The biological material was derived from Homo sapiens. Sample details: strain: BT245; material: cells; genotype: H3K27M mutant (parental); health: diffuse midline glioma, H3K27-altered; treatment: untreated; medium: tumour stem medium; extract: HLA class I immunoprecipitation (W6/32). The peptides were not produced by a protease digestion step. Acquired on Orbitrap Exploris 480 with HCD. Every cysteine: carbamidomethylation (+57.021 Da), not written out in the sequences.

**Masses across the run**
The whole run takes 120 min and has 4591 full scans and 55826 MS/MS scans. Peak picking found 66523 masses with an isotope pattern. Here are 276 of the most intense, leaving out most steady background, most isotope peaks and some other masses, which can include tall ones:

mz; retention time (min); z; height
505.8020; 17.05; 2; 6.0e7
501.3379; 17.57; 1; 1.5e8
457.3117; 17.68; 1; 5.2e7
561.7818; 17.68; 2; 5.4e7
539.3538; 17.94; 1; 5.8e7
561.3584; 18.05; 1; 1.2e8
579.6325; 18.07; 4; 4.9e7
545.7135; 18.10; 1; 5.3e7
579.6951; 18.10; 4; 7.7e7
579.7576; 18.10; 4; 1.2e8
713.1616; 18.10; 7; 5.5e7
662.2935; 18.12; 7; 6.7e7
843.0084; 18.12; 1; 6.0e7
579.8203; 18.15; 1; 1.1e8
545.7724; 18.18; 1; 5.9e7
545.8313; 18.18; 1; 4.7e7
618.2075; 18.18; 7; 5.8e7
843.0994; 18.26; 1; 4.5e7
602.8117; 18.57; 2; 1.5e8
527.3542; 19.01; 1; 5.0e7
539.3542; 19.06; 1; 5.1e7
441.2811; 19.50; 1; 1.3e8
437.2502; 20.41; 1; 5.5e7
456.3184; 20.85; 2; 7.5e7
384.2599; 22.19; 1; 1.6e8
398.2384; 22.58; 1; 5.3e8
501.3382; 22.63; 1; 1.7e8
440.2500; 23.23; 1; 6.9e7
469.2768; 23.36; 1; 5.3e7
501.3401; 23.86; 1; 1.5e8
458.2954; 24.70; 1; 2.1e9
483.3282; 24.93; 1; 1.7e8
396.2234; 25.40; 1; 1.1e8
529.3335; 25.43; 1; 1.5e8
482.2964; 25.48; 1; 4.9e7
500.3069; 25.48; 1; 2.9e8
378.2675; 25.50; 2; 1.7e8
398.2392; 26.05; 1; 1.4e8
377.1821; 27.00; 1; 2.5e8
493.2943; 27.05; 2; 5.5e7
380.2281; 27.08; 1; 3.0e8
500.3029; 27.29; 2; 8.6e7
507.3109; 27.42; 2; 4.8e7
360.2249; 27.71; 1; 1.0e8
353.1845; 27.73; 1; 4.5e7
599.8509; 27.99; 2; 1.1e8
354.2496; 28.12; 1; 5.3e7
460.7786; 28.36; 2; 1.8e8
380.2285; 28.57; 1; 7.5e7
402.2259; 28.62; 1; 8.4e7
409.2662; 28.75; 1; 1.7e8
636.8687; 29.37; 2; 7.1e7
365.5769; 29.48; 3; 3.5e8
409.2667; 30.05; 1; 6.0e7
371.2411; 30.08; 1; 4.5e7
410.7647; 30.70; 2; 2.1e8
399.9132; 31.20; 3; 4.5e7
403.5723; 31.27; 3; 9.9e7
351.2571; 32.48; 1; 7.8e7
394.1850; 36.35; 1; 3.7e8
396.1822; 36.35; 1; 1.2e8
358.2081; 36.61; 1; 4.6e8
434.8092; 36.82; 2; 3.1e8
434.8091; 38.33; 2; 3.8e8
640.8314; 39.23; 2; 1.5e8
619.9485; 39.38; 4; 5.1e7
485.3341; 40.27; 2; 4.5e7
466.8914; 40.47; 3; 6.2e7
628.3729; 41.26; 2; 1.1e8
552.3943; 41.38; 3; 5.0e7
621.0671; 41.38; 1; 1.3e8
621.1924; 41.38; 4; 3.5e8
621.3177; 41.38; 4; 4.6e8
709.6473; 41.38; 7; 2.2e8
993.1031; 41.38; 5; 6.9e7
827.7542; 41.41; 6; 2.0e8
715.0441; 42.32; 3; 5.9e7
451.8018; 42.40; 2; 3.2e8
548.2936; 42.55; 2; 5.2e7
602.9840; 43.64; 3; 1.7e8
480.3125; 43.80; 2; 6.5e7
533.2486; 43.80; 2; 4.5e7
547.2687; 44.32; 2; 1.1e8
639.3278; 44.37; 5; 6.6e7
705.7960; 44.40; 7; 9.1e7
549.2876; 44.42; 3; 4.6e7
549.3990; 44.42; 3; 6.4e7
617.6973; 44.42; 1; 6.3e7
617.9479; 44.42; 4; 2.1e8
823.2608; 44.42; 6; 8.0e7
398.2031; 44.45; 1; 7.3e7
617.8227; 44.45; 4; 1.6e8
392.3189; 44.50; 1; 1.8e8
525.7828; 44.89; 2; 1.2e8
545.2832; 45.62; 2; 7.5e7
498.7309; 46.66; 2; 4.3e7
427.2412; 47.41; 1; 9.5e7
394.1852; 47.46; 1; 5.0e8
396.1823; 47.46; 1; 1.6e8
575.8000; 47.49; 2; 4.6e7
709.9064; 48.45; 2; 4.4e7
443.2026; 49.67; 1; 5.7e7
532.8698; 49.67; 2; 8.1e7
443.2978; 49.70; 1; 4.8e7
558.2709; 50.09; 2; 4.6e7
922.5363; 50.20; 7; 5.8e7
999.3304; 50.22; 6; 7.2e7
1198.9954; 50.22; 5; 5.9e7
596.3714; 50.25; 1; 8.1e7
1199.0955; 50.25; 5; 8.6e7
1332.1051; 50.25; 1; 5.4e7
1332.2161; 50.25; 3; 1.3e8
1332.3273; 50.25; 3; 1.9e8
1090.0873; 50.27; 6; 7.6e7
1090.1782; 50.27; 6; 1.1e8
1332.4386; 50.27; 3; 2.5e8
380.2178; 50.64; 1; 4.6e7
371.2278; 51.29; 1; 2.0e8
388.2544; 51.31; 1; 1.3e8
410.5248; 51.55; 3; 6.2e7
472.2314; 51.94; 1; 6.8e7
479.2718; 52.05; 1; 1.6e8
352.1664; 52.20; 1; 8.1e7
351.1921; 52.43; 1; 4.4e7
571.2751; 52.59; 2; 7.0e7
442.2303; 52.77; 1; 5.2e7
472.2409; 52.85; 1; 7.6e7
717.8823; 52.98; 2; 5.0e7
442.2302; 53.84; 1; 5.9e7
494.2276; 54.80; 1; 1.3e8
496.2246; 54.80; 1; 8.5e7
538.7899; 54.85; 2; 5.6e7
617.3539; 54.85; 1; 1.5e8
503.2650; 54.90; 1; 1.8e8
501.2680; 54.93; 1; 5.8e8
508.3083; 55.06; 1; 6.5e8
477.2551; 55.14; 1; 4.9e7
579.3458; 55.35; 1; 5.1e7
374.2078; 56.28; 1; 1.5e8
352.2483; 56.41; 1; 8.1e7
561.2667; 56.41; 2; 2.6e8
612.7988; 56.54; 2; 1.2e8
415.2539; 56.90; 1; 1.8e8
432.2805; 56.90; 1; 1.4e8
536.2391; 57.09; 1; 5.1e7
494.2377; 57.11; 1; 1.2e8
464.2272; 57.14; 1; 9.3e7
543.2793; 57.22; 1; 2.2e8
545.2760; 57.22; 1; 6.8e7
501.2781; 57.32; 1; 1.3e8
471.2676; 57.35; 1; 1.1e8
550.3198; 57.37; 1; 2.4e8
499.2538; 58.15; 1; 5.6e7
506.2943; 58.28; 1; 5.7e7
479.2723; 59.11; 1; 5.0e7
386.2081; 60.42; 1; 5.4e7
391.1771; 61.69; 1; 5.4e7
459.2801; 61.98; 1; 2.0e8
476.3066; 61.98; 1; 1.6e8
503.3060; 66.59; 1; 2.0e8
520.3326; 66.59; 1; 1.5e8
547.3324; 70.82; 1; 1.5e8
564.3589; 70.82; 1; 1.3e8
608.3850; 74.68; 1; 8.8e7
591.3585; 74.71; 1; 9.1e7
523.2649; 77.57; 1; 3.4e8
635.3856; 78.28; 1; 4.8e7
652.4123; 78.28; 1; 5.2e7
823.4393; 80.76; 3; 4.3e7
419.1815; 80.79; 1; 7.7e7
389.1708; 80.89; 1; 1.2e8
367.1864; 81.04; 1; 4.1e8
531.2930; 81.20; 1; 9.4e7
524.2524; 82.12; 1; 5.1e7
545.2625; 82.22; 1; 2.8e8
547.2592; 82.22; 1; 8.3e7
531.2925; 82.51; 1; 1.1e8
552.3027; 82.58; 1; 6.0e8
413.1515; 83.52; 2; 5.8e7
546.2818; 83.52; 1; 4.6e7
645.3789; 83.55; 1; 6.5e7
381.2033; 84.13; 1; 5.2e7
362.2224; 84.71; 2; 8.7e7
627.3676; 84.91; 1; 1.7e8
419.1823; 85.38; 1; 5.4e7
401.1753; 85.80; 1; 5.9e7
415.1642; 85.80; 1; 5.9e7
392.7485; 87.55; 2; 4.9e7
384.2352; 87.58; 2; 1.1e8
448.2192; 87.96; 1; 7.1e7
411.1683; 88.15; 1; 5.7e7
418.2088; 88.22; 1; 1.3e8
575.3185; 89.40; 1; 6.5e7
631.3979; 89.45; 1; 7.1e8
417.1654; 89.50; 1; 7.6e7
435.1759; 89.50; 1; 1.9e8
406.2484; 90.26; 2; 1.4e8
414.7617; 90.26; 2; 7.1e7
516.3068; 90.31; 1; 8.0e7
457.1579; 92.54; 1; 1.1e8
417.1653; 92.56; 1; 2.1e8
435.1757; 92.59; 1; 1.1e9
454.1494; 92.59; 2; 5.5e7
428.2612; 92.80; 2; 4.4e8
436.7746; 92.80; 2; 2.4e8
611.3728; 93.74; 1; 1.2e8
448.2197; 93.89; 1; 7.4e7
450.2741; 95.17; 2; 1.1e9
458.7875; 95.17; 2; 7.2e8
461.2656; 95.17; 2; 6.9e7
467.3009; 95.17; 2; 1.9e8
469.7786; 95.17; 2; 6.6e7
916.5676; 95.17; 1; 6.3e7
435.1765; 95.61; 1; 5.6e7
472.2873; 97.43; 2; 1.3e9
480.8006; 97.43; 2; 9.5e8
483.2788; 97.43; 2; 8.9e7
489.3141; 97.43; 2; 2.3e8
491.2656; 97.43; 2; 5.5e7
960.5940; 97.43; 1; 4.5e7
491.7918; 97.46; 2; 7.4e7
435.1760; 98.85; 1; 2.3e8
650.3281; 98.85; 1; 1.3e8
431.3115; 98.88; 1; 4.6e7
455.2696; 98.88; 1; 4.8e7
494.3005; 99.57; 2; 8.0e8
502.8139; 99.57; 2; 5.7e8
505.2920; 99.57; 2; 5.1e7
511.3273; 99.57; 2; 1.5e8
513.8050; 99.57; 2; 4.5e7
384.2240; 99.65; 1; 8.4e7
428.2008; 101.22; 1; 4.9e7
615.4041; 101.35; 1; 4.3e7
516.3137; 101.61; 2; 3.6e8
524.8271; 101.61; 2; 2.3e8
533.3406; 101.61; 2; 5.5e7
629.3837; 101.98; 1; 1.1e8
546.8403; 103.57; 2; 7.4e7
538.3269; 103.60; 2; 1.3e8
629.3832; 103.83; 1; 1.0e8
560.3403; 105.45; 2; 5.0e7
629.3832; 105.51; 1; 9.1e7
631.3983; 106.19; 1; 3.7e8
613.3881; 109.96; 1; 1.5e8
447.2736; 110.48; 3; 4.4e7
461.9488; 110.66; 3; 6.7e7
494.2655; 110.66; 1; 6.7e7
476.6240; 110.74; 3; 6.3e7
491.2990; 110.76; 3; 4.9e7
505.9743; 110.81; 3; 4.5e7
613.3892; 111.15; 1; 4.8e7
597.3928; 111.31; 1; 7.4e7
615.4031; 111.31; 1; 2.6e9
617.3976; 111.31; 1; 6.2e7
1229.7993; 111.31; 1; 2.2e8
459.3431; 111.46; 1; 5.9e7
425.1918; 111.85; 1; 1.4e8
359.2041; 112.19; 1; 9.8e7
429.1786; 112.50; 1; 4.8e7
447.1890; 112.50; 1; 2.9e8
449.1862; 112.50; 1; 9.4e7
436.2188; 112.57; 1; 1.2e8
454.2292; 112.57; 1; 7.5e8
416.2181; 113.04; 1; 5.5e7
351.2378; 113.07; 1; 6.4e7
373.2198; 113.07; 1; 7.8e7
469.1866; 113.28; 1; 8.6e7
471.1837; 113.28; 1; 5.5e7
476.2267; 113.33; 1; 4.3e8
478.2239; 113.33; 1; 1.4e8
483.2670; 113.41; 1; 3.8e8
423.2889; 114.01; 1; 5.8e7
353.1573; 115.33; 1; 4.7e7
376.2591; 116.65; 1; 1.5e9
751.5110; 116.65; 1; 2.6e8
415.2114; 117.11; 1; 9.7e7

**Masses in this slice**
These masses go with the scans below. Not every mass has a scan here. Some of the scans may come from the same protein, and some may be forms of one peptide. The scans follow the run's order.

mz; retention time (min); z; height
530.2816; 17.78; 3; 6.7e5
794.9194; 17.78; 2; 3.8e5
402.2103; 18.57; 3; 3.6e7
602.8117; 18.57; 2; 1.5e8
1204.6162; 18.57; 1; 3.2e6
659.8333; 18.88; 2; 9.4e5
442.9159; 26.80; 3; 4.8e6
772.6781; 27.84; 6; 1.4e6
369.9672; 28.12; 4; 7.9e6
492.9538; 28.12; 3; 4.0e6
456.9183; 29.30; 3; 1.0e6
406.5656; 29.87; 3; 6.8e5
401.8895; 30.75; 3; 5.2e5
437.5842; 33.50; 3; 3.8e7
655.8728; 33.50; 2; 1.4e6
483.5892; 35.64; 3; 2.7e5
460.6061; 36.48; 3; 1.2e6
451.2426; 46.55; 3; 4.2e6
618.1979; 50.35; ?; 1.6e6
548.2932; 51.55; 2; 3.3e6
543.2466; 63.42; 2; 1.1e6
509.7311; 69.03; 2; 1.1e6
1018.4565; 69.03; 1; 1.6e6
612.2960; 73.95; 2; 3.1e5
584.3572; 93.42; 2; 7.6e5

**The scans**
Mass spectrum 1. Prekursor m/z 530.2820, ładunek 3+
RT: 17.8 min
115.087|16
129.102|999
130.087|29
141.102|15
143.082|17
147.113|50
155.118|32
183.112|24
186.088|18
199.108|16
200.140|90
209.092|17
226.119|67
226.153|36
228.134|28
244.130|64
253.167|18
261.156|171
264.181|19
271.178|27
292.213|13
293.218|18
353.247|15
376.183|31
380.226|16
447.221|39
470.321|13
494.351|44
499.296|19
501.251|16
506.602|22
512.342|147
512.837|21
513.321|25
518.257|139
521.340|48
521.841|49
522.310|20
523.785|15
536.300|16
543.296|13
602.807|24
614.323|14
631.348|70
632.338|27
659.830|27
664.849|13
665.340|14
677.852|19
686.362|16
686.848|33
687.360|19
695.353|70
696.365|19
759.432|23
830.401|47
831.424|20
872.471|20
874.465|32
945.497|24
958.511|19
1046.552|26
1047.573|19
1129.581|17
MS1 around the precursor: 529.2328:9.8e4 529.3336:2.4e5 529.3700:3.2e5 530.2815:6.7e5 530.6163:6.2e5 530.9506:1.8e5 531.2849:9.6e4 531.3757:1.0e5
Leading candidate: AKANGTTADKIAADNK - confident, 99%
Assigned peaks:
147.113 y1
261.156 y2
376.183 y3
447.221 y4
518.257 y5
631.348 y6
759.432 y7
380.226 y7²⁺
874.465 y8
945.497 y9
1046.552 y10
523.785 y10²⁺
602.807 y12²⁺
659.830 y13²⁺
695.353 y14²⁺
506.602 y15³⁺
200.140 b2
271.178 b3
543.296 b6
830.401 b9
958.511 b10
536.300 b11²⁺
664.849 b14²⁺
129.102 y1-H2O
130.087 y1-NH3
244.130 y2-NH3
614.323 y6-NH3
1129.581 y11-H2O
686.848 y14-NH3²⁺
183.112 b2-NH3
253.167 b3-H2O

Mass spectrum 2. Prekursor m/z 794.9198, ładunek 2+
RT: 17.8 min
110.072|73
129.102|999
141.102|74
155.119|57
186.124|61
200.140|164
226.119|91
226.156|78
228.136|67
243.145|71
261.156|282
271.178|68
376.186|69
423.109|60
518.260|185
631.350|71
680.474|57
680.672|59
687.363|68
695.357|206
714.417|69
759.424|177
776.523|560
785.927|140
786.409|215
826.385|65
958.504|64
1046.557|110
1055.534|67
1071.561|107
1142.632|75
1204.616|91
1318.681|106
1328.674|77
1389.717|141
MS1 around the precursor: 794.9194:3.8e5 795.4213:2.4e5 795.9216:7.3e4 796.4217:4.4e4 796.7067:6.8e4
Same neutral mass as scan 1, at another charge and at about the same time. Recurring here: that scan's b10, y2, y3, y5, y6, y7, y10 and y14²⁺.
Leading candidate: AKANGTTADKIAADNK - confident, 99%
Assigned peaks:
261.156 y2
376.186 y3
518.260 y5
631.350 y6
759.424 y7
1046.557 y10
1204.616 y12
1318.681 y13
1389.717 y14
695.357 y14²⁺
200.140 b2
271.178 b3
958.504 b10
1071.561 b11
1142.632 b12
1328.674 b14
129.102 y1-H2O
243.145 y2-H2O
785.927 prec-H2O²⁺
786.409 prec-NH3²⁺

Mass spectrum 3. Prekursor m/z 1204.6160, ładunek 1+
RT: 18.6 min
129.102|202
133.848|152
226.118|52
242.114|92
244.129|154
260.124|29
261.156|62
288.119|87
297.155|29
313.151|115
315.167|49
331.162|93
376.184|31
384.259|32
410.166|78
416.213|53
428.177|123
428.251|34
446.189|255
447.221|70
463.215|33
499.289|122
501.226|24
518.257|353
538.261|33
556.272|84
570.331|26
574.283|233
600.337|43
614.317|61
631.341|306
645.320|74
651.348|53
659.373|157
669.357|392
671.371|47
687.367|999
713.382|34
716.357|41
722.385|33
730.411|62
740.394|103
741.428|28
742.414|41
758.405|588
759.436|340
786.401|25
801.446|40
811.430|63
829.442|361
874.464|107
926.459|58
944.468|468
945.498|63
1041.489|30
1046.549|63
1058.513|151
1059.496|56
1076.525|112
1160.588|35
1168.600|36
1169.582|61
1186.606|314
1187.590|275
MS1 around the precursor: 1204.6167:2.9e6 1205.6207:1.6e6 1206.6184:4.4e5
Relative to scan 1, this peptide measures about 384.22 Da lighter. The peaks in common include that scan's y3, y4, y5, y6, y7, y8, y9 and y10. Moved by the same mass: that scan's b9 to 446.189 (b5 here), b10 to 574.283 (b6 here).
Leading candidate: GTTADKIAADNK - confident, 99%
Assigned peaks:
261.156 y2
376.184 y3
447.221 y4
518.257 y5
631.341 y6
759.436 y7
874.464 y8
945.498 y9
1046.549 y10
260.124 b3
331.162 b4
446.189 b5
574.283 b6
687.367 b7
758.405 b8
829.442 b9
944.468 b10
1058.513 b11
129.102 y1-H2O
614.317 y6-NH3
741.428 y7-H2O
742.414 y7-NH3
556.272 b6-H2O
669.357 b7-H2O
740.394 b8-H2O
811.430 b9-H2O
926.459 b10-H2O
1041.489 b11-NH3
659.373 a7
730.411 a8
801.446 a9
1186.606 prec-H2O
1187.590 prec-NH3
244.129 internal-DK
288.119 internal-TAD
315.167 internal-ADK
384.259 internal-KIAA
416.213 internal-TADK
428.251 internal-ADKI

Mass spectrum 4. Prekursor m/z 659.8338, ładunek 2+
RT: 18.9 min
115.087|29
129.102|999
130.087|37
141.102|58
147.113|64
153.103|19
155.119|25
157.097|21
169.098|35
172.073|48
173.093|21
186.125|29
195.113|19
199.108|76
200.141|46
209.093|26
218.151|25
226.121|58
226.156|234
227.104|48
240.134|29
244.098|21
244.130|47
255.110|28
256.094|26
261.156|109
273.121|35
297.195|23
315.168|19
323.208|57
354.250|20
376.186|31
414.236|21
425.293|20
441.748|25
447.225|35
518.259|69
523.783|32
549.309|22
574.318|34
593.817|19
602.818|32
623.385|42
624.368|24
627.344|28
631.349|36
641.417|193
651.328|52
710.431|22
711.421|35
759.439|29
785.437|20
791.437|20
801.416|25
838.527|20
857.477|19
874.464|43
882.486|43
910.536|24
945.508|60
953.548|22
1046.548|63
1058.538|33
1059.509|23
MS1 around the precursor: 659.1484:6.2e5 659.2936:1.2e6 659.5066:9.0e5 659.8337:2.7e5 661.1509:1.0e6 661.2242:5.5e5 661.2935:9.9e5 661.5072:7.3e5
Relative to scan 3, the neutral mass is about 114.04 Da heavier. Shared peaks include scan 3's y3, y4, y5, y6, y7, y8, y9 and y10. Moved by the same mass: scan 3's b7 to 801.416 (b8 here).
Leading candidate: NGTTADKIAADNK - confident, 99%
Assigned peaks:
147.113 y1
261.156 y2
376.186 y3
447.225 y4
518.259 y5
631.349 y6
759.439 y7
874.464 y8
945.508 y9
1046.548 y10
523.783 y10²⁺
602.818 y12²⁺
172.073 b2
273.121 b3
801.416 b8
1058.538 b11
129.102 y1-H2O
130.087 y1-NH3
244.130 y2-NH3
593.817 y12-H2O²⁺
255.110 b3-H2O
256.094 b3-NH3
651.328 prec-NH3²⁺
315.168 internal-ADK

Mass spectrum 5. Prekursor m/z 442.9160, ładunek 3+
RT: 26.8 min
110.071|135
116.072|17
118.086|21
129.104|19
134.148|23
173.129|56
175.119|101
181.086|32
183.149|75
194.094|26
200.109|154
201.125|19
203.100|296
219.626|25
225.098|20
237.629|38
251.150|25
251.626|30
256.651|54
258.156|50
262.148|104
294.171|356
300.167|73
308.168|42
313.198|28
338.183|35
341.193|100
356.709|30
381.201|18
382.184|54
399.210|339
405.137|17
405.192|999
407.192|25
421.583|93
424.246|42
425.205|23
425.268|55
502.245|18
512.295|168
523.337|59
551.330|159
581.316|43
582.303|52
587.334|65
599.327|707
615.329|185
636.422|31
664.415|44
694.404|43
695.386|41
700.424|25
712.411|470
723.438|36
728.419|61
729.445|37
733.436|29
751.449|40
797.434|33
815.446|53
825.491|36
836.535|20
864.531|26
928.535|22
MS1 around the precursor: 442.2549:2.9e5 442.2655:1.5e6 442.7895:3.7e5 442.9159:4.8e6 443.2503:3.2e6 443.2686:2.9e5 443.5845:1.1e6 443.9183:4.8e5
Leading candidate: RTM[+15.9949]PLLSLHSR - confident, 99%
Assigned peaks:
175.119 y1
262.148 y2
399.210 y3
200.109 y3²⁺
512.295 y4
256.651 y4²⁺
599.327 y5
300.167 y5²⁺
712.411 y6
356.709 y6²⁺
825.491 y7
258.156 b2
405.192 b3
203.100 b3²⁺
502.245 b4
251.626 b4²⁺
615.329 b5
308.168 b5²⁺
728.419 b6
815.446 b7
928.535 b8
381.201 y3-H2O
382.184 y3-NH3
581.316 y5-H2O
582.303 y5-NH3
694.404 y6-H2O
695.386 y6-NH3
341.193 b3-CH4SO
194.094 b3-H2O²⁺
551.330 b5-CH4SO
664.415 b6-CH4SO
751.449 b7-CH4SO
797.434 b7-H2O
864.531 b8-CH4SO
587.334 a5
421.583 prec-CH4SO³⁺
173.129 internal-LS-CO
201.125 internal-LS
225.098 internal-HS
251.150 internal-LH
338.183 internal-SLH
110.071 imm H

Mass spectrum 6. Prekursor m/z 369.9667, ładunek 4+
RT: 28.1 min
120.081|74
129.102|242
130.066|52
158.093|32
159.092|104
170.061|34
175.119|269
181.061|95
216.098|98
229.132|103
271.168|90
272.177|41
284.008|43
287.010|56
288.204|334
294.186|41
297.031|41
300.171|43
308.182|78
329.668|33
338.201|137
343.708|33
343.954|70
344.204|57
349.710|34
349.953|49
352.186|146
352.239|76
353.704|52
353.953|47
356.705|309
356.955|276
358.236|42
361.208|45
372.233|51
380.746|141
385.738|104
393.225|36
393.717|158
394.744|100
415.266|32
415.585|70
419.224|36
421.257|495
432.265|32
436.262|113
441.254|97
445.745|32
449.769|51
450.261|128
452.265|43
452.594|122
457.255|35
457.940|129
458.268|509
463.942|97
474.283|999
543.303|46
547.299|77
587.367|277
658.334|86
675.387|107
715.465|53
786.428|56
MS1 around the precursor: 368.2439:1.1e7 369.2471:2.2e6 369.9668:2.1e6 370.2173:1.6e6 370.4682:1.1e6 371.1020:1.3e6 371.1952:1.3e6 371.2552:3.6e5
Leading candidate: SQFRKDKIWLR - confident, 99%
Assigned peaks:
175.119 y1
288.204 y2
474.283 y3
587.367 y4
294.186 y4²⁺
715.465 y5
358.236 y5²⁺
372.233 y8³⁺
421.257 y9³⁺
463.942 y10³⁺
216.098 b2
445.745 b7²⁺
158.093 y1-NH3
457.255 y3-NH3
229.132 y3-NH3²⁺
272.177 internal-IW-CO
300.171 internal-IW
547.299 internal-FRKD
120.081 imm F
159.092 imm W

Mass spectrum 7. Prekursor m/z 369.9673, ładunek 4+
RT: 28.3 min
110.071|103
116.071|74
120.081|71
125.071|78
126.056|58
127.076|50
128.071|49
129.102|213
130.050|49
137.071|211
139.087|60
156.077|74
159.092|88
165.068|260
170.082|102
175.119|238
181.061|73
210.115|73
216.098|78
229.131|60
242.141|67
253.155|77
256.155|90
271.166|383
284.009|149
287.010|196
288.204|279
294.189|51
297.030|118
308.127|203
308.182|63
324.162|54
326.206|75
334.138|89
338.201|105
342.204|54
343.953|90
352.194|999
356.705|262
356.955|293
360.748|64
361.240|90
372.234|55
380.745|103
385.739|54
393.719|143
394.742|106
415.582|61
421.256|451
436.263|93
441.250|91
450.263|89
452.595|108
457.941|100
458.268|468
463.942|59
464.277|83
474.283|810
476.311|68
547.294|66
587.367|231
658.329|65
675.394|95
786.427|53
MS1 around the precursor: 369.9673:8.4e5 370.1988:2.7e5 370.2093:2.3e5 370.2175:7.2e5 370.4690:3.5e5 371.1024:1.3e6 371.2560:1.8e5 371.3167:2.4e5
Same precursor as scan 6 and at about the same time. Recurring here: that scan's y1, y2, y3, y4, y4²⁺, y8³⁺, y9³⁺ and y10³⁺.
Leading candidate: SQFRKDKIWLR - confident, 99%
Assigned peaks:
175.119 y1
288.204 y2
474.283 y3
587.367 y4
294.189 y4²⁺
372.234 y8³⁺
421.256 y9³⁺
463.942 y10³⁺
216.098 b2
229.131 y3-NH3²⁺
120.081 imm F
159.092 imm W
464.277 y10³⁺ 13C

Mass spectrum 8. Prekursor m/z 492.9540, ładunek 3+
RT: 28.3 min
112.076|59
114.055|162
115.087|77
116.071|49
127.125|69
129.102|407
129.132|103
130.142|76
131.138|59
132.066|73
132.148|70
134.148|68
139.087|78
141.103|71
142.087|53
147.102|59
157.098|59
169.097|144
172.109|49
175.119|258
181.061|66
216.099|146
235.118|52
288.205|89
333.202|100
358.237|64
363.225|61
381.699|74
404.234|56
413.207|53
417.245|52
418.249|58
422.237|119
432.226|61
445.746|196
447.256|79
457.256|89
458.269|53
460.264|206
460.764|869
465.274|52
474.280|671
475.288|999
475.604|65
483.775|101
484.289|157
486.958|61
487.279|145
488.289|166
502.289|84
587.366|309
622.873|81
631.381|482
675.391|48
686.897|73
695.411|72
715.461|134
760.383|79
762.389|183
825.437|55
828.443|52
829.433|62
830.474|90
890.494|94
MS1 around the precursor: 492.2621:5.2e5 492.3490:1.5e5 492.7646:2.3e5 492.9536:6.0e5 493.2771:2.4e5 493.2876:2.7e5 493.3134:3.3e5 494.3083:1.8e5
Same neutral mass as scan 7, in a different charge state and at about the same time. The peaks in common include that scan's b2, y1, y2, y3 and y4.
Leading candidate: SQFRKDKIWLR - confident, 99%
Assigned peaks:
175.119 y1
288.205 y2
474.280 y3
587.366 y4
715.461 y5
358.237 y5²⁺
631.381 y9²⁺
695.411 y10²⁺
216.099 b2
762.389 b6
381.699 b6²⁺
890.494 b7
445.746 b7²⁺
502.289 b8²⁺
457.256 y3-NH3
622.873 y9-NH3²⁺
686.897 y10-NH3²⁺
487.279 prec-NH3³⁺

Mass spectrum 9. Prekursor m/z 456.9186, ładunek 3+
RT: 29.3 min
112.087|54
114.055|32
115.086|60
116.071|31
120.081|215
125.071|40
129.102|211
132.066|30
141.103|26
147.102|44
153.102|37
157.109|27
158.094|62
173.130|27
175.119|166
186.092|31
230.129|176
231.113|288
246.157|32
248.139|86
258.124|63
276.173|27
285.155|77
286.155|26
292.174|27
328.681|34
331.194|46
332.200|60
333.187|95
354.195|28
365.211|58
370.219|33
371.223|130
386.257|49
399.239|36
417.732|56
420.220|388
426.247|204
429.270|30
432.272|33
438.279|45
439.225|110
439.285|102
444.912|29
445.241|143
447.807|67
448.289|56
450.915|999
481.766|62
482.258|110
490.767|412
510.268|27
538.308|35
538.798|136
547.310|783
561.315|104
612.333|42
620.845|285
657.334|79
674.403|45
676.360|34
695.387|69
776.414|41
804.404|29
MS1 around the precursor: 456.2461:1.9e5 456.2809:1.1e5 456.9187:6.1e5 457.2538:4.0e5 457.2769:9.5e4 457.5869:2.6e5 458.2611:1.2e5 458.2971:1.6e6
Leading candidate: QFLERFKSSAR - confident, 99%
Assigned peaks:
175.119 y1
246.157 y2
333.187 y3
420.220 y4
695.387 y6
426.247 y7²⁺
490.767 y8²⁺
547.310 y9²⁺
365.211 y9³⁺
620.845 y10²⁺
157.109 y1-H2O
158.094 y1-NH3
417.732 y7-NH3²⁺
481.766 y8-H2O²⁺
482.258 y8-NH3²⁺
538.308 y9-H2O²⁺
538.798 y9-NH3²⁺
612.333 y10-NH3²⁺
258.124 b2-H2O
657.334 b5-NH3
328.681 b5-H2O²⁺
804.404 b6-NH3
510.268 b8-NH3²⁺
248.139 a2
450.915 prec-H2O³⁺
276.173 internal-FK
399.239 internal-LER
432.272 internal-RFK
561.315 internal-ERFK
112.087 imm R-NH3
120.081 imm F

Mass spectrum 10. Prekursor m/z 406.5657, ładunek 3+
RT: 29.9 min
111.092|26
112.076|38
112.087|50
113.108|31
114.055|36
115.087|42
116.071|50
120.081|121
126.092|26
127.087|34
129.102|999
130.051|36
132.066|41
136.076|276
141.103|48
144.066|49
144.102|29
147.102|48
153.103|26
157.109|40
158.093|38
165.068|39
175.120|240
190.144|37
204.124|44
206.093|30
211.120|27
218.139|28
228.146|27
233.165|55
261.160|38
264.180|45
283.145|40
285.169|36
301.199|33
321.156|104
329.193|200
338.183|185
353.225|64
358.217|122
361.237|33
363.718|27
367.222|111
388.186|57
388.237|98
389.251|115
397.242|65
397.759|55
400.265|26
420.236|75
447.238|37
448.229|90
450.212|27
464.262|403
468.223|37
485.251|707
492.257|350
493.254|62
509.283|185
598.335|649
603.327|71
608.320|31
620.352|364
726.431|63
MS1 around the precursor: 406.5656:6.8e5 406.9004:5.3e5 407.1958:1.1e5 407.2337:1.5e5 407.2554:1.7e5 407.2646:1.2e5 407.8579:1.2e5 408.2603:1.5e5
Leading candidate: RATYKLFYR - confident, 99%
Assigned peaks:
175.120 y1
338.183 y2
485.251 y3
598.335 y4
726.431 y5
363.718 y5²⁺
228.146 b2
329.193 b3
492.257 b4
620.352 b5
367.222 b6²⁺
157.109 y1-H2O
158.093 y1-NH3
321.156 y2-NH3
468.223 y3-NH3
211.120 b2-NH3
603.327 b5-NH3
358.217 b6-H2O²⁺
301.199 a3
464.262 a4
233.165 internal-LF-CO
261.160 internal-LF
112.087 imm R-NH3
120.081 imm F
136.076 imm Y

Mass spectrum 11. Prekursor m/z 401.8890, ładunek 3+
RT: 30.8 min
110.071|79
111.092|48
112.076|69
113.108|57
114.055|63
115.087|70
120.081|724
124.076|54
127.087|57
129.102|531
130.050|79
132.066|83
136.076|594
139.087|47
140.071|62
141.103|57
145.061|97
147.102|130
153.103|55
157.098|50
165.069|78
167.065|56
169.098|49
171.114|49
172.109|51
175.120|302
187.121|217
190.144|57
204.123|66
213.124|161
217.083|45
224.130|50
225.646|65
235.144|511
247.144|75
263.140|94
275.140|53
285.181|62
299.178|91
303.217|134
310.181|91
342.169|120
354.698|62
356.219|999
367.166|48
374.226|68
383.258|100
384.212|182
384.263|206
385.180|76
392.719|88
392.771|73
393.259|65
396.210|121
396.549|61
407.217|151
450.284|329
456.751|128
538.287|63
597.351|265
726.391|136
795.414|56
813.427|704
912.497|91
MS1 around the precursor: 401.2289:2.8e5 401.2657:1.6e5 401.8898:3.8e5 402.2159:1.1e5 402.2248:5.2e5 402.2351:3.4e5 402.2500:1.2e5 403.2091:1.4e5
Leading candidate: KYVSEFFKR - confident, 99%
Assigned peaks:
175.120 y1
303.217 y2
450.284 y3
225.646 y3²⁺
597.351 y4
299.178 y4²⁺
726.391 y5
813.427 y6
407.217 y6²⁺
912.497 y7
456.751 y7²⁺
538.287 y8²⁺
354.698 y5-H2O²⁺
795.414 y6-H2O
275.140 b2-NH3
396.210 prec-NH3³⁺
217.083 internal-SE
235.144 internal-YV-CO
263.140 internal-YV
120.081 imm F
136.076 imm Y

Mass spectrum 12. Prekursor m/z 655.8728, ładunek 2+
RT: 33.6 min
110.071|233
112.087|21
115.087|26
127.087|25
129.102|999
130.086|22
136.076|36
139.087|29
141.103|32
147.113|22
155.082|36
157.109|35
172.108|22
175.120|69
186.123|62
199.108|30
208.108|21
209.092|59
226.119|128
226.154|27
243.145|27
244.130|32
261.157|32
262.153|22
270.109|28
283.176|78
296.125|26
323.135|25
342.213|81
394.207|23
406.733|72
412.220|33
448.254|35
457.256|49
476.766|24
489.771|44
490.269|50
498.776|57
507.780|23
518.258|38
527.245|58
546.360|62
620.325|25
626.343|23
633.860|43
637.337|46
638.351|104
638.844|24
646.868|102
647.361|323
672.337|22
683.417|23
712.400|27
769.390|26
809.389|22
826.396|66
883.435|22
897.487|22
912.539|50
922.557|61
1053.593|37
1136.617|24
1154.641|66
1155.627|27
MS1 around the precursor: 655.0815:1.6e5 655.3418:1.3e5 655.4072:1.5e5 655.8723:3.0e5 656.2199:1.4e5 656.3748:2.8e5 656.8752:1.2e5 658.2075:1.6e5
Against scan 5, this peptide measures about 16.00 Da lighter. Recurring here: scan 5's y1 and y2. Moved by the same mass: that scan's b8 to 912.539.
Leading candidate: RTMPLLSLHSR - confident, 99%
Assigned peaks:
175.120 y1
262.153 y2
922.557 y8
1053.593 y9
1154.641 y10
912.539 b8
157.109 y1-H2O
448.254 b8-NH3²⁺
646.868 prec-H2O²⁺
647.361 prec-NH3²⁺
110.071 imm H
112.087 imm R-NH3

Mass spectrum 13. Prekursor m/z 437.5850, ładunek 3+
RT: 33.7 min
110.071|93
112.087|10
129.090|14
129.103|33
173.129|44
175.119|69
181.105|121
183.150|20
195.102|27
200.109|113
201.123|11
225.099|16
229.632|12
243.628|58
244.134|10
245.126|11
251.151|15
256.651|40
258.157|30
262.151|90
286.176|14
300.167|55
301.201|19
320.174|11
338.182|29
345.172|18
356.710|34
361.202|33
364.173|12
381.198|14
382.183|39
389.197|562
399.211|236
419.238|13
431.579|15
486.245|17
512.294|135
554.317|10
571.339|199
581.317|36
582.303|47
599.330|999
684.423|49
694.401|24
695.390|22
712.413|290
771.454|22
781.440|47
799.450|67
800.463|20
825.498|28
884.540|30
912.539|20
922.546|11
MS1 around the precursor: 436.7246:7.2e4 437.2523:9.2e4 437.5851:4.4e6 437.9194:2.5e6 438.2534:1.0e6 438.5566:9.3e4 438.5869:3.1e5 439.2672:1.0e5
Same neutral mass as scan 12, at another charge and at about the same time. The peaks in common include that scan's b8, y1, y2 and y8.
Leading candidate: RTMPLLSLHSR - confident, 99%
Assigned peaks:
175.119 y1
262.151 y2
399.211 y3
200.109 y3²⁺
512.294 y4
256.651 y4²⁺
825.498 y7
922.546 y8
258.157 b2
389.197 b3
195.102 b3²⁺
486.245 b4
243.628 b4²⁺
599.330 b5
300.167 b5²⁺
712.413 b6
356.710 b6²⁺
799.450 b7
912.539 b8
245.126 y2-NH3
381.198 y3-H2O
382.183 y3-NH3
581.317 b5-H2O
582.303 b5-NH3
694.401 b6-H2O
695.390 b6-NH3
781.440 b7-H2O
361.202 a3
571.339 a5
684.423 a6
771.454 a7
884.540 a8
431.579 prec-H2O³⁺
173.129 internal-LS-CO
201.123 internal-LS
225.099 internal-HS
251.151 internal-LH
320.174 internal-SLH-H2O
338.182 internal-SLH
110.071 imm H
112.087 imm R-NH3

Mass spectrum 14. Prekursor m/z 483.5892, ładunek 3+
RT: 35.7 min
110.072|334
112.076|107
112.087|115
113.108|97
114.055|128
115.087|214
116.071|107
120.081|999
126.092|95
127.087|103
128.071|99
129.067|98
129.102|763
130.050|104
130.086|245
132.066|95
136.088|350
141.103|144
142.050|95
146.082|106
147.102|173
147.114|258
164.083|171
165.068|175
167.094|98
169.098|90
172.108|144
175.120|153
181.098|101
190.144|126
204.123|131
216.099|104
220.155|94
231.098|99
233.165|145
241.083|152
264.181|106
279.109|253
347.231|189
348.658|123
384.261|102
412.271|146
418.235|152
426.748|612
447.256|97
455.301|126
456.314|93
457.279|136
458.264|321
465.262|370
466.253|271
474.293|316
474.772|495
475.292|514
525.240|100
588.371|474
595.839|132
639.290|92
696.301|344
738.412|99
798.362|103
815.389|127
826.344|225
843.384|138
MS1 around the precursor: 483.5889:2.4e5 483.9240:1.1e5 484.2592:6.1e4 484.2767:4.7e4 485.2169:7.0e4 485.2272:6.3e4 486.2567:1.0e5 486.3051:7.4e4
Leading candidate: EEQRNGFIQSLK - fairly confident, 90%
Assigned peaks:
147.114 y1
347.231 y3
475.292 y4
588.371 y5
595.839 y10²⁺
129.102 y1-H2O
130.086 y1-NH3
457.279 y4-H2O
458.264 y4-NH3
241.083 b2-H2O
525.240 b4-H2O
639.290 b5-H2O
348.658 b6-H2O²⁺
843.384 b7-H2O
231.098 a2
112.087 imm R-NH3
120.081 imm F

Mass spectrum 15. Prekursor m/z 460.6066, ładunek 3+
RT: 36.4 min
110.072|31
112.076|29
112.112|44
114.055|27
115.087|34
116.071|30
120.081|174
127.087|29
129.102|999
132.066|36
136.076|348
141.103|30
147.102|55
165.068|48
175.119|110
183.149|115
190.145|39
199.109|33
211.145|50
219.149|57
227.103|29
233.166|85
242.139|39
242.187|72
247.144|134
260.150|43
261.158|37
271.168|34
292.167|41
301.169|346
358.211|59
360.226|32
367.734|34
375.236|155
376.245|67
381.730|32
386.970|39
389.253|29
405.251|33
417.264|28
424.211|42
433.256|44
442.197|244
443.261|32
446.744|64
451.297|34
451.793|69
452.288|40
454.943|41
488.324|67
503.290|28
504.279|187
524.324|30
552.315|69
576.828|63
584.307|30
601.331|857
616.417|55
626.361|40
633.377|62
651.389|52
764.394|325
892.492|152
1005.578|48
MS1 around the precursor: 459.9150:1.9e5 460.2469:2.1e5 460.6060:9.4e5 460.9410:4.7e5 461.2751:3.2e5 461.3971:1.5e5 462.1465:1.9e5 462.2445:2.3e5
Leading candidate: KVFLKYPESLR - confident, 99%
Assigned peaks:
175.119 y1
504.279 y4
601.331 y5
301.169 y5²⁺
764.394 y6
892.492 y7
446.744 y7²⁺
576.828 y9²⁺
626.361 y10²⁺
375.236 b3
488.324 b4
616.417 b5
1005.578 b8
503.290 b8²⁺
584.307 y5-NH3
292.167 y5-H2O²⁺
211.145 b2-NH3
358.211 b3-NH3
381.730 b6-NH3²⁺
199.109 internal-PE-CO
219.149 internal-VF-CO
227.103 internal-PE
233.166 internal-FL-CO
242.187 internal-LK
247.144 internal-VF
261.158 internal-FL
360.226 internal-VFL
389.253 internal-FLK
405.251 internal-LKY
552.315 internal-FLKY
120.081 imm F
136.076 imm Y

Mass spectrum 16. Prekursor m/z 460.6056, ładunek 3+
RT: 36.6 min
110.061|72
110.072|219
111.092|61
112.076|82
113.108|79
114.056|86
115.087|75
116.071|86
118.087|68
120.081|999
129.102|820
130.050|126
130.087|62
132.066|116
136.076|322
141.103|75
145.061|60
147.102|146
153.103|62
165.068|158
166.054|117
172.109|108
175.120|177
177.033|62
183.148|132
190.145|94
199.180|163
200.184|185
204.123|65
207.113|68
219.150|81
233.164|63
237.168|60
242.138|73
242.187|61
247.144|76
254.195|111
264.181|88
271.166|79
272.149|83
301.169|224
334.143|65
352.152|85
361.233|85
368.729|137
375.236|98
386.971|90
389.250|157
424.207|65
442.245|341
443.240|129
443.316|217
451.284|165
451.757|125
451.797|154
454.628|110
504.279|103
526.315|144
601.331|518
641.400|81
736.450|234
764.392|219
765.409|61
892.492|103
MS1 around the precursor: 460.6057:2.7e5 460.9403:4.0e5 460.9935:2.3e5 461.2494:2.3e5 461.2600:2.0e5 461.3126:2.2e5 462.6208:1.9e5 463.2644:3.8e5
The same precursor as scan 15 and at about the same time. Recurring here: that scan's b3, y1, y4, y5, y5²⁺, y6 and y7.
Leading candidate: KVFLKYPESLR - confident, 99%
Assigned peaks:
175.120 y1
504.279 y4
601.331 y5
301.169 y5²⁺
764.392 y6
892.492 y7
375.236 b3
120.081 imm F
136.076 imm Y

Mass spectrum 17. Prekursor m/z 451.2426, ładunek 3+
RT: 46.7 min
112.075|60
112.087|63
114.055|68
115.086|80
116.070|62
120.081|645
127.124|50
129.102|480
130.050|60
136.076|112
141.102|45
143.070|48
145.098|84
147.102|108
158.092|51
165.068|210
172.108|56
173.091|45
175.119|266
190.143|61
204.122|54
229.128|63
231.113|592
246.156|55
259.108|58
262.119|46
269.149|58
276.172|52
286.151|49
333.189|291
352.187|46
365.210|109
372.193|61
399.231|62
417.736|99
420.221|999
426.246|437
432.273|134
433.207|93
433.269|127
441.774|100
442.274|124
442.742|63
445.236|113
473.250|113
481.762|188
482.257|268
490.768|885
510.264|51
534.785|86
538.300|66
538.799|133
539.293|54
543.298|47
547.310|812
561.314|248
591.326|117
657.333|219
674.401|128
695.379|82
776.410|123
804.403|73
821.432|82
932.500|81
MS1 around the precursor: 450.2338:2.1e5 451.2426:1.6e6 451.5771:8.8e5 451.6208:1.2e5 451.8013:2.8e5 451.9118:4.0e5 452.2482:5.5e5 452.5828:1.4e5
Against scan 9, this peptide measures about 17.03 Da lighter. Shared peaks include that scan's y2, y3, y4, y6, y7²⁺, y8²⁺, y9²⁺ and y9³⁺.
Leading candidate: [-17.0265]-QFLERFKSSAR - confident, 99%
Assigned peaks:
175.119 y1
246.156 y2
333.189 y3
420.221 y4
695.379 y6
426.246 y7²⁺
490.768 y8²⁺
547.310 y9²⁺
365.210 y9³⁺
259.108 b2
372.193 b3
657.333 b5
804.403 b6
932.500 b7
158.092 y1-NH3
229.128 y2-NH3
417.736 y7-NH3²⁺
481.762 y8-H2O²⁺
482.257 y8-NH3²⁺
538.300 y9-H2O²⁺
538.799 y9-NH3²⁺
231.113 a2
776.410 a6
445.236 prec-H2O³⁺
276.172 internal-FK
286.151 internal-ER
432.273 internal-RFK
561.314 internal-ERFK
112.087 imm R-NH3
120.081 imm F

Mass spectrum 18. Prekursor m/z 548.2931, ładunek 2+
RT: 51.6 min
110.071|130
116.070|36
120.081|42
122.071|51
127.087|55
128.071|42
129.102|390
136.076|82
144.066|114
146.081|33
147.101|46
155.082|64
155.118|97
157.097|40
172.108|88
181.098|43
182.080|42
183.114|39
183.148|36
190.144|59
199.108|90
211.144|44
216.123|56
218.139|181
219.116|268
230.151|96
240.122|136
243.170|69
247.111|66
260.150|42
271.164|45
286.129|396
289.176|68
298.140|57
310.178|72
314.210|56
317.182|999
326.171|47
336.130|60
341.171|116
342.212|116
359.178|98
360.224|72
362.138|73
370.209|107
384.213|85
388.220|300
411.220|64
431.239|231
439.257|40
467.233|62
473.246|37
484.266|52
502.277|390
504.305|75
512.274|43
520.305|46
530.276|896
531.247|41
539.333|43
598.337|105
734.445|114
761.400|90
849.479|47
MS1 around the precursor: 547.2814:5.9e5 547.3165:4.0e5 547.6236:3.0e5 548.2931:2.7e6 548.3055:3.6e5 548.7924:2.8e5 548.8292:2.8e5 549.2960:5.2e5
Leading candidate: M[+15.9949]VDPLLTKY - fairly confident, 90%
Assigned peaks:
182.080 y1
310.178 y2
411.220 y3
734.445 y6
849.479 y7
247.111 b2
362.138 b3
183.114 b2-CH4SO
298.140 b3-CH4SO
219.116 a2
136.076 imm Y

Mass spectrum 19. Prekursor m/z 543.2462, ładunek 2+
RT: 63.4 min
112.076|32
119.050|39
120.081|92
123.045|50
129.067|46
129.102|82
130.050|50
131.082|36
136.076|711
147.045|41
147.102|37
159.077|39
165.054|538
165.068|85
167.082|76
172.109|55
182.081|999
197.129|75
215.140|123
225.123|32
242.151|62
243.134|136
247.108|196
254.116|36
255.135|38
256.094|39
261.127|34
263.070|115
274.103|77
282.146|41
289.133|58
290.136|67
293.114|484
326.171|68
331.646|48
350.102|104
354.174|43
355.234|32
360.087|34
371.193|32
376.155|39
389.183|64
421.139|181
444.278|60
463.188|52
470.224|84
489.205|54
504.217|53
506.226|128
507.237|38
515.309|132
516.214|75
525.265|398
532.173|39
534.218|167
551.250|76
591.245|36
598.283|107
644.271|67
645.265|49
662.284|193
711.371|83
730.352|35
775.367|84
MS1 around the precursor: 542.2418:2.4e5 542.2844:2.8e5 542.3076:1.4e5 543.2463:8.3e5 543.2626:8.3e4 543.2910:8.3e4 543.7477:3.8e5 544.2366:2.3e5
Leading candidate: ASDM[+15.9949]LQLEY - confident, 99%
Assigned peaks:
182.081 y1
159.077 b2
274.103 b3
421.139 b4
534.218 b5
662.284 b6
775.367 b7
293.114 y2-H2O
256.094 b3-H2O
470.224 b5-CH4SO
516.214 b5-H2O
598.283 b6-CH4SO
644.271 b6-H2O
711.371 b7-CH4SO
131.082 a2
506.226 a5
215.140 internal-LE-CO
225.123 internal-LE-H2O
242.151 internal-LQ
243.134 internal-LE
261.127 internal-M[+15.9949]L
263.070 internal-DM[+15.9949]
350.102 internal-SDM[+15.9949]
355.234 internal-LQL
371.193 internal-QLE
376.155 internal-DM[+15.9949]L
389.183 internal-M[+15.9949]LQ
463.188 internal-SDM[+15.9949]L
504.217 internal-DM[+15.9949]LQ
136.076 imm Y

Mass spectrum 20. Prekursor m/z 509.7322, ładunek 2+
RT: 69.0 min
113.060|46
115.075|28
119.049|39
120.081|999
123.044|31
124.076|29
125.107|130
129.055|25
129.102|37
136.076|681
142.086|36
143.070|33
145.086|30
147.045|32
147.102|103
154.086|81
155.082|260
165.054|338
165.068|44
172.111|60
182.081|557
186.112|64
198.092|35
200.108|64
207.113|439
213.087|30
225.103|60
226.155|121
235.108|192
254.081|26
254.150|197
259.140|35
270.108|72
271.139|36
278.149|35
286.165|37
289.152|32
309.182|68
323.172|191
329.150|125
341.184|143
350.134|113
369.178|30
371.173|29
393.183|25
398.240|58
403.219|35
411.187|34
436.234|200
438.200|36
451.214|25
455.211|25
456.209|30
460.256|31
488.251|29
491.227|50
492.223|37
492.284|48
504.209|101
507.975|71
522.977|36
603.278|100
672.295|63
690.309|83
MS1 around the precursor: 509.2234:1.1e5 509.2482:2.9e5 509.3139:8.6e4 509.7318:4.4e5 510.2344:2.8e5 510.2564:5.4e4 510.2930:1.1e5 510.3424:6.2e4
Leading candidate: YADPGVSFY - confident, 99%
Assigned peaks:
182.081 y1
329.150 y2
235.108 b2
350.134 b3
504.209 b5
603.278 b6
690.309 b7
672.295 b7-H2O
207.113 a2
155.082 internal-PG
213.087 internal-DP
254.150 internal-PGV
270.108 internal-DPG
341.184 internal-PGVS
369.178 internal-DPGV
488.251 internal-PGVSF
120.081 imm F
136.076 imm Y

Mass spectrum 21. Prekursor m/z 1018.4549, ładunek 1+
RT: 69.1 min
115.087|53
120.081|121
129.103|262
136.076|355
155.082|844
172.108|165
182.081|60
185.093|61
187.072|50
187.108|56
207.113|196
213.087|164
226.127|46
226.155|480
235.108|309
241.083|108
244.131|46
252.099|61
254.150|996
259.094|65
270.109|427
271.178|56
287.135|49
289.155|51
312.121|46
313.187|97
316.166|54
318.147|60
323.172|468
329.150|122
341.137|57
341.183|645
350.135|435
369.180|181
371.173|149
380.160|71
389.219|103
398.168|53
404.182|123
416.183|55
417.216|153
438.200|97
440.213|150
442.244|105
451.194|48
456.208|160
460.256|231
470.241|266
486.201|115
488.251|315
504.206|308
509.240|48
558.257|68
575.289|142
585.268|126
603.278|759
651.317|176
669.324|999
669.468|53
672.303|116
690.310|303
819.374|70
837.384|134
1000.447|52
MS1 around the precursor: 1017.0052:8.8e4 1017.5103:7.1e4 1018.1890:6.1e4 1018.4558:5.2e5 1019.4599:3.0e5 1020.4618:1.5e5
The same neutral mass as scan 20, at another charge and at about the same time. The peaks in common include that scan's b2, b3, b5, b6, b7, y1 and y2.
Leading candidate: YADPGVSFY - confident, 99%
Assigned peaks:
182.081 y1
329.150 y2
416.183 y3
669.324 y6
235.108 b2
350.135 b3
504.206 b5
603.278 b6
690.310 b7
837.384 b8
398.168 y3-H2O
651.317 y6-H2O
486.201 b5-H2O
585.268 b6-H2O
672.303 b7-H2O
819.374 b8-H2O
207.113 a2
1000.447 prec-H2O
244.131 internal-GVS
254.150 internal-PGV
270.109 internal-DPG
341.183 internal-PGVS
369.180 internal-DPGV
488.251 internal-PGVSF
120.081 imm F
136.076 imm Y

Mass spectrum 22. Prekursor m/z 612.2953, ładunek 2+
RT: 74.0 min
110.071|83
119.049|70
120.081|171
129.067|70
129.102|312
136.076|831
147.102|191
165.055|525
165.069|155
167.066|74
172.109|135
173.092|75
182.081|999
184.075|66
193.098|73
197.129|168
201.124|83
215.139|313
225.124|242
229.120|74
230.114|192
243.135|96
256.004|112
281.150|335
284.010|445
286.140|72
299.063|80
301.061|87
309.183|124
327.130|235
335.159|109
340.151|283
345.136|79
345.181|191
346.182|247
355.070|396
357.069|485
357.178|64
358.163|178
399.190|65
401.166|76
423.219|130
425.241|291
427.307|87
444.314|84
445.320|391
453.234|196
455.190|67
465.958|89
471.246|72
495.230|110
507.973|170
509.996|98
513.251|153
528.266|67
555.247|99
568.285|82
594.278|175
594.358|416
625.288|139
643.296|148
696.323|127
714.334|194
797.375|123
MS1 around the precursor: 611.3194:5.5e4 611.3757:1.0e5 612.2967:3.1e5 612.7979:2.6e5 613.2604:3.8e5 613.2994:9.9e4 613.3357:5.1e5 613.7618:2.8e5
Leading candidate: ELDIGDATQVY - confident, 99%
Assigned peaks:
182.081 y1
281.150 y2
696.323 y6
243.135 b2
358.163 b3
471.246 b4
528.266 b5
643.296 b6
714.334 b7
225.124 b2-H2O
340.151 b3-H2O
453.234 b4-H2O
625.288 b6-H2O
797.375 b8-H2O
215.139 a2
286.140 internal-DIG
357.178 internal-IGDA
401.166 internal-DIGD
136.076 imm Y

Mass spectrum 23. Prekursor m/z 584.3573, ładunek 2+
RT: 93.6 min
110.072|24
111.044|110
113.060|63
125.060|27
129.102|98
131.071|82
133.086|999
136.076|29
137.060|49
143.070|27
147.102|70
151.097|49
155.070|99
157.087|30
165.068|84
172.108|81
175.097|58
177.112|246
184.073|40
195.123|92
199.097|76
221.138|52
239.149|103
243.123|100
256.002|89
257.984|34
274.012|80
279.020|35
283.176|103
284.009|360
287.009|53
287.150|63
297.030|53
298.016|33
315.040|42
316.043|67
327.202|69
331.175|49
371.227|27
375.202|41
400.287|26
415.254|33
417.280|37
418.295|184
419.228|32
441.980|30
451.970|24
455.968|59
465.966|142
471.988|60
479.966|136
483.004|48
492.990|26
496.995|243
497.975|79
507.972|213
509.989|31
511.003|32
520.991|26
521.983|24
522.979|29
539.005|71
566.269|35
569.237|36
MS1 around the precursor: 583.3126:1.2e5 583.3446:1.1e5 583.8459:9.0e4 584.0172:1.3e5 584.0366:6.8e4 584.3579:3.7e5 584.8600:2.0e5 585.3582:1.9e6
Leading candidate: unidentified

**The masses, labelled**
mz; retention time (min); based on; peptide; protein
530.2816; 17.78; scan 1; AKANGTTADKIAADNK; spa of Staphylococcus aureus, a contaminant
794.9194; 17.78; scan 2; AKANGTTADKIAADNK; spa of Staphylococcus aureus, a contaminant
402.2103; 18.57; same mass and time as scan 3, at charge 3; GTTADKIAADNK; spa of Staphylococcus aureus, a contaminant
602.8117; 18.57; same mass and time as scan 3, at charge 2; GTTADKIAADNK; spa of Staphylococcus aureus, a contaminant
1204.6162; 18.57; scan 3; GTTADKIAADNK; spa of Staphylococcus aureus, a contaminant
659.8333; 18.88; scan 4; NGTTADKIAADNK; spa of Staphylococcus aureus, a contaminant
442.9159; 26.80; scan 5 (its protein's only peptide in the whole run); RTM[+15.9949]PLLSLHSR; OAZ1 (rests on one peptide)
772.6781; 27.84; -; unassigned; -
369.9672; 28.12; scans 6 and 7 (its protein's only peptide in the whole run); SQFRKDKIWLR; MDN1 (rests on one peptide)
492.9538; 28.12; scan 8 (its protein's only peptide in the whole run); SQFRKDKIWLR; MDN1 (rests on one peptide)
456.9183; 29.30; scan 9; QFLERFKSSAR; SRPRB
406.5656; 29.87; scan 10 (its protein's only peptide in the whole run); RATYKLFYR; ERI2 (rests on one peptide)
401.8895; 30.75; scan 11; KYVSEFFKR; TASOR
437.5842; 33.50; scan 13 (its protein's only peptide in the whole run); RTMPLLSLHSR; OAZ1 (rests on one peptide)
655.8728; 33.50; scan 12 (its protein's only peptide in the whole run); RTMPLLSLHSR; OAZ1 (rests on one peptide)
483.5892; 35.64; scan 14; EEQRNGFIQSLK; spa of Staphylococcus aureus, a contaminant
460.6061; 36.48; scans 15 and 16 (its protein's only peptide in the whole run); KVFLKYPESLR; AP3D1 (rests on one peptide)
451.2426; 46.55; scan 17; [-17.0265]-QFLERFKSSAR; SRPRB
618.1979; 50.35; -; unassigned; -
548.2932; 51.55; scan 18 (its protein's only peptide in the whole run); M[+15.9949]VDPLLTKY; DHX35 (rests on one peptide)
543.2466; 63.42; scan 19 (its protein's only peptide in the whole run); ASDM[+15.9949]LQLEY; KBTBD6 (or a close relative) (rests on one peptide)
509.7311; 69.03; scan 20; YADPGVSFY; MTURN
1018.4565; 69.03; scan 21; YADPGVSFY; MTURN
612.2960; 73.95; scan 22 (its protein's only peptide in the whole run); ELDIGDATQVY; TSEN15 (rests on one peptide)
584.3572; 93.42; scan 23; unassigned; -

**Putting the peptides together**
- Scans 1, 2, 3, 4 and 14: 4 peptides of Immunoglobulin G-binding protein A (spa, P38507, Staphylococcus aureus), a common contaminant. These scans cover residues 119-130 and 427-442 of its 508 residues.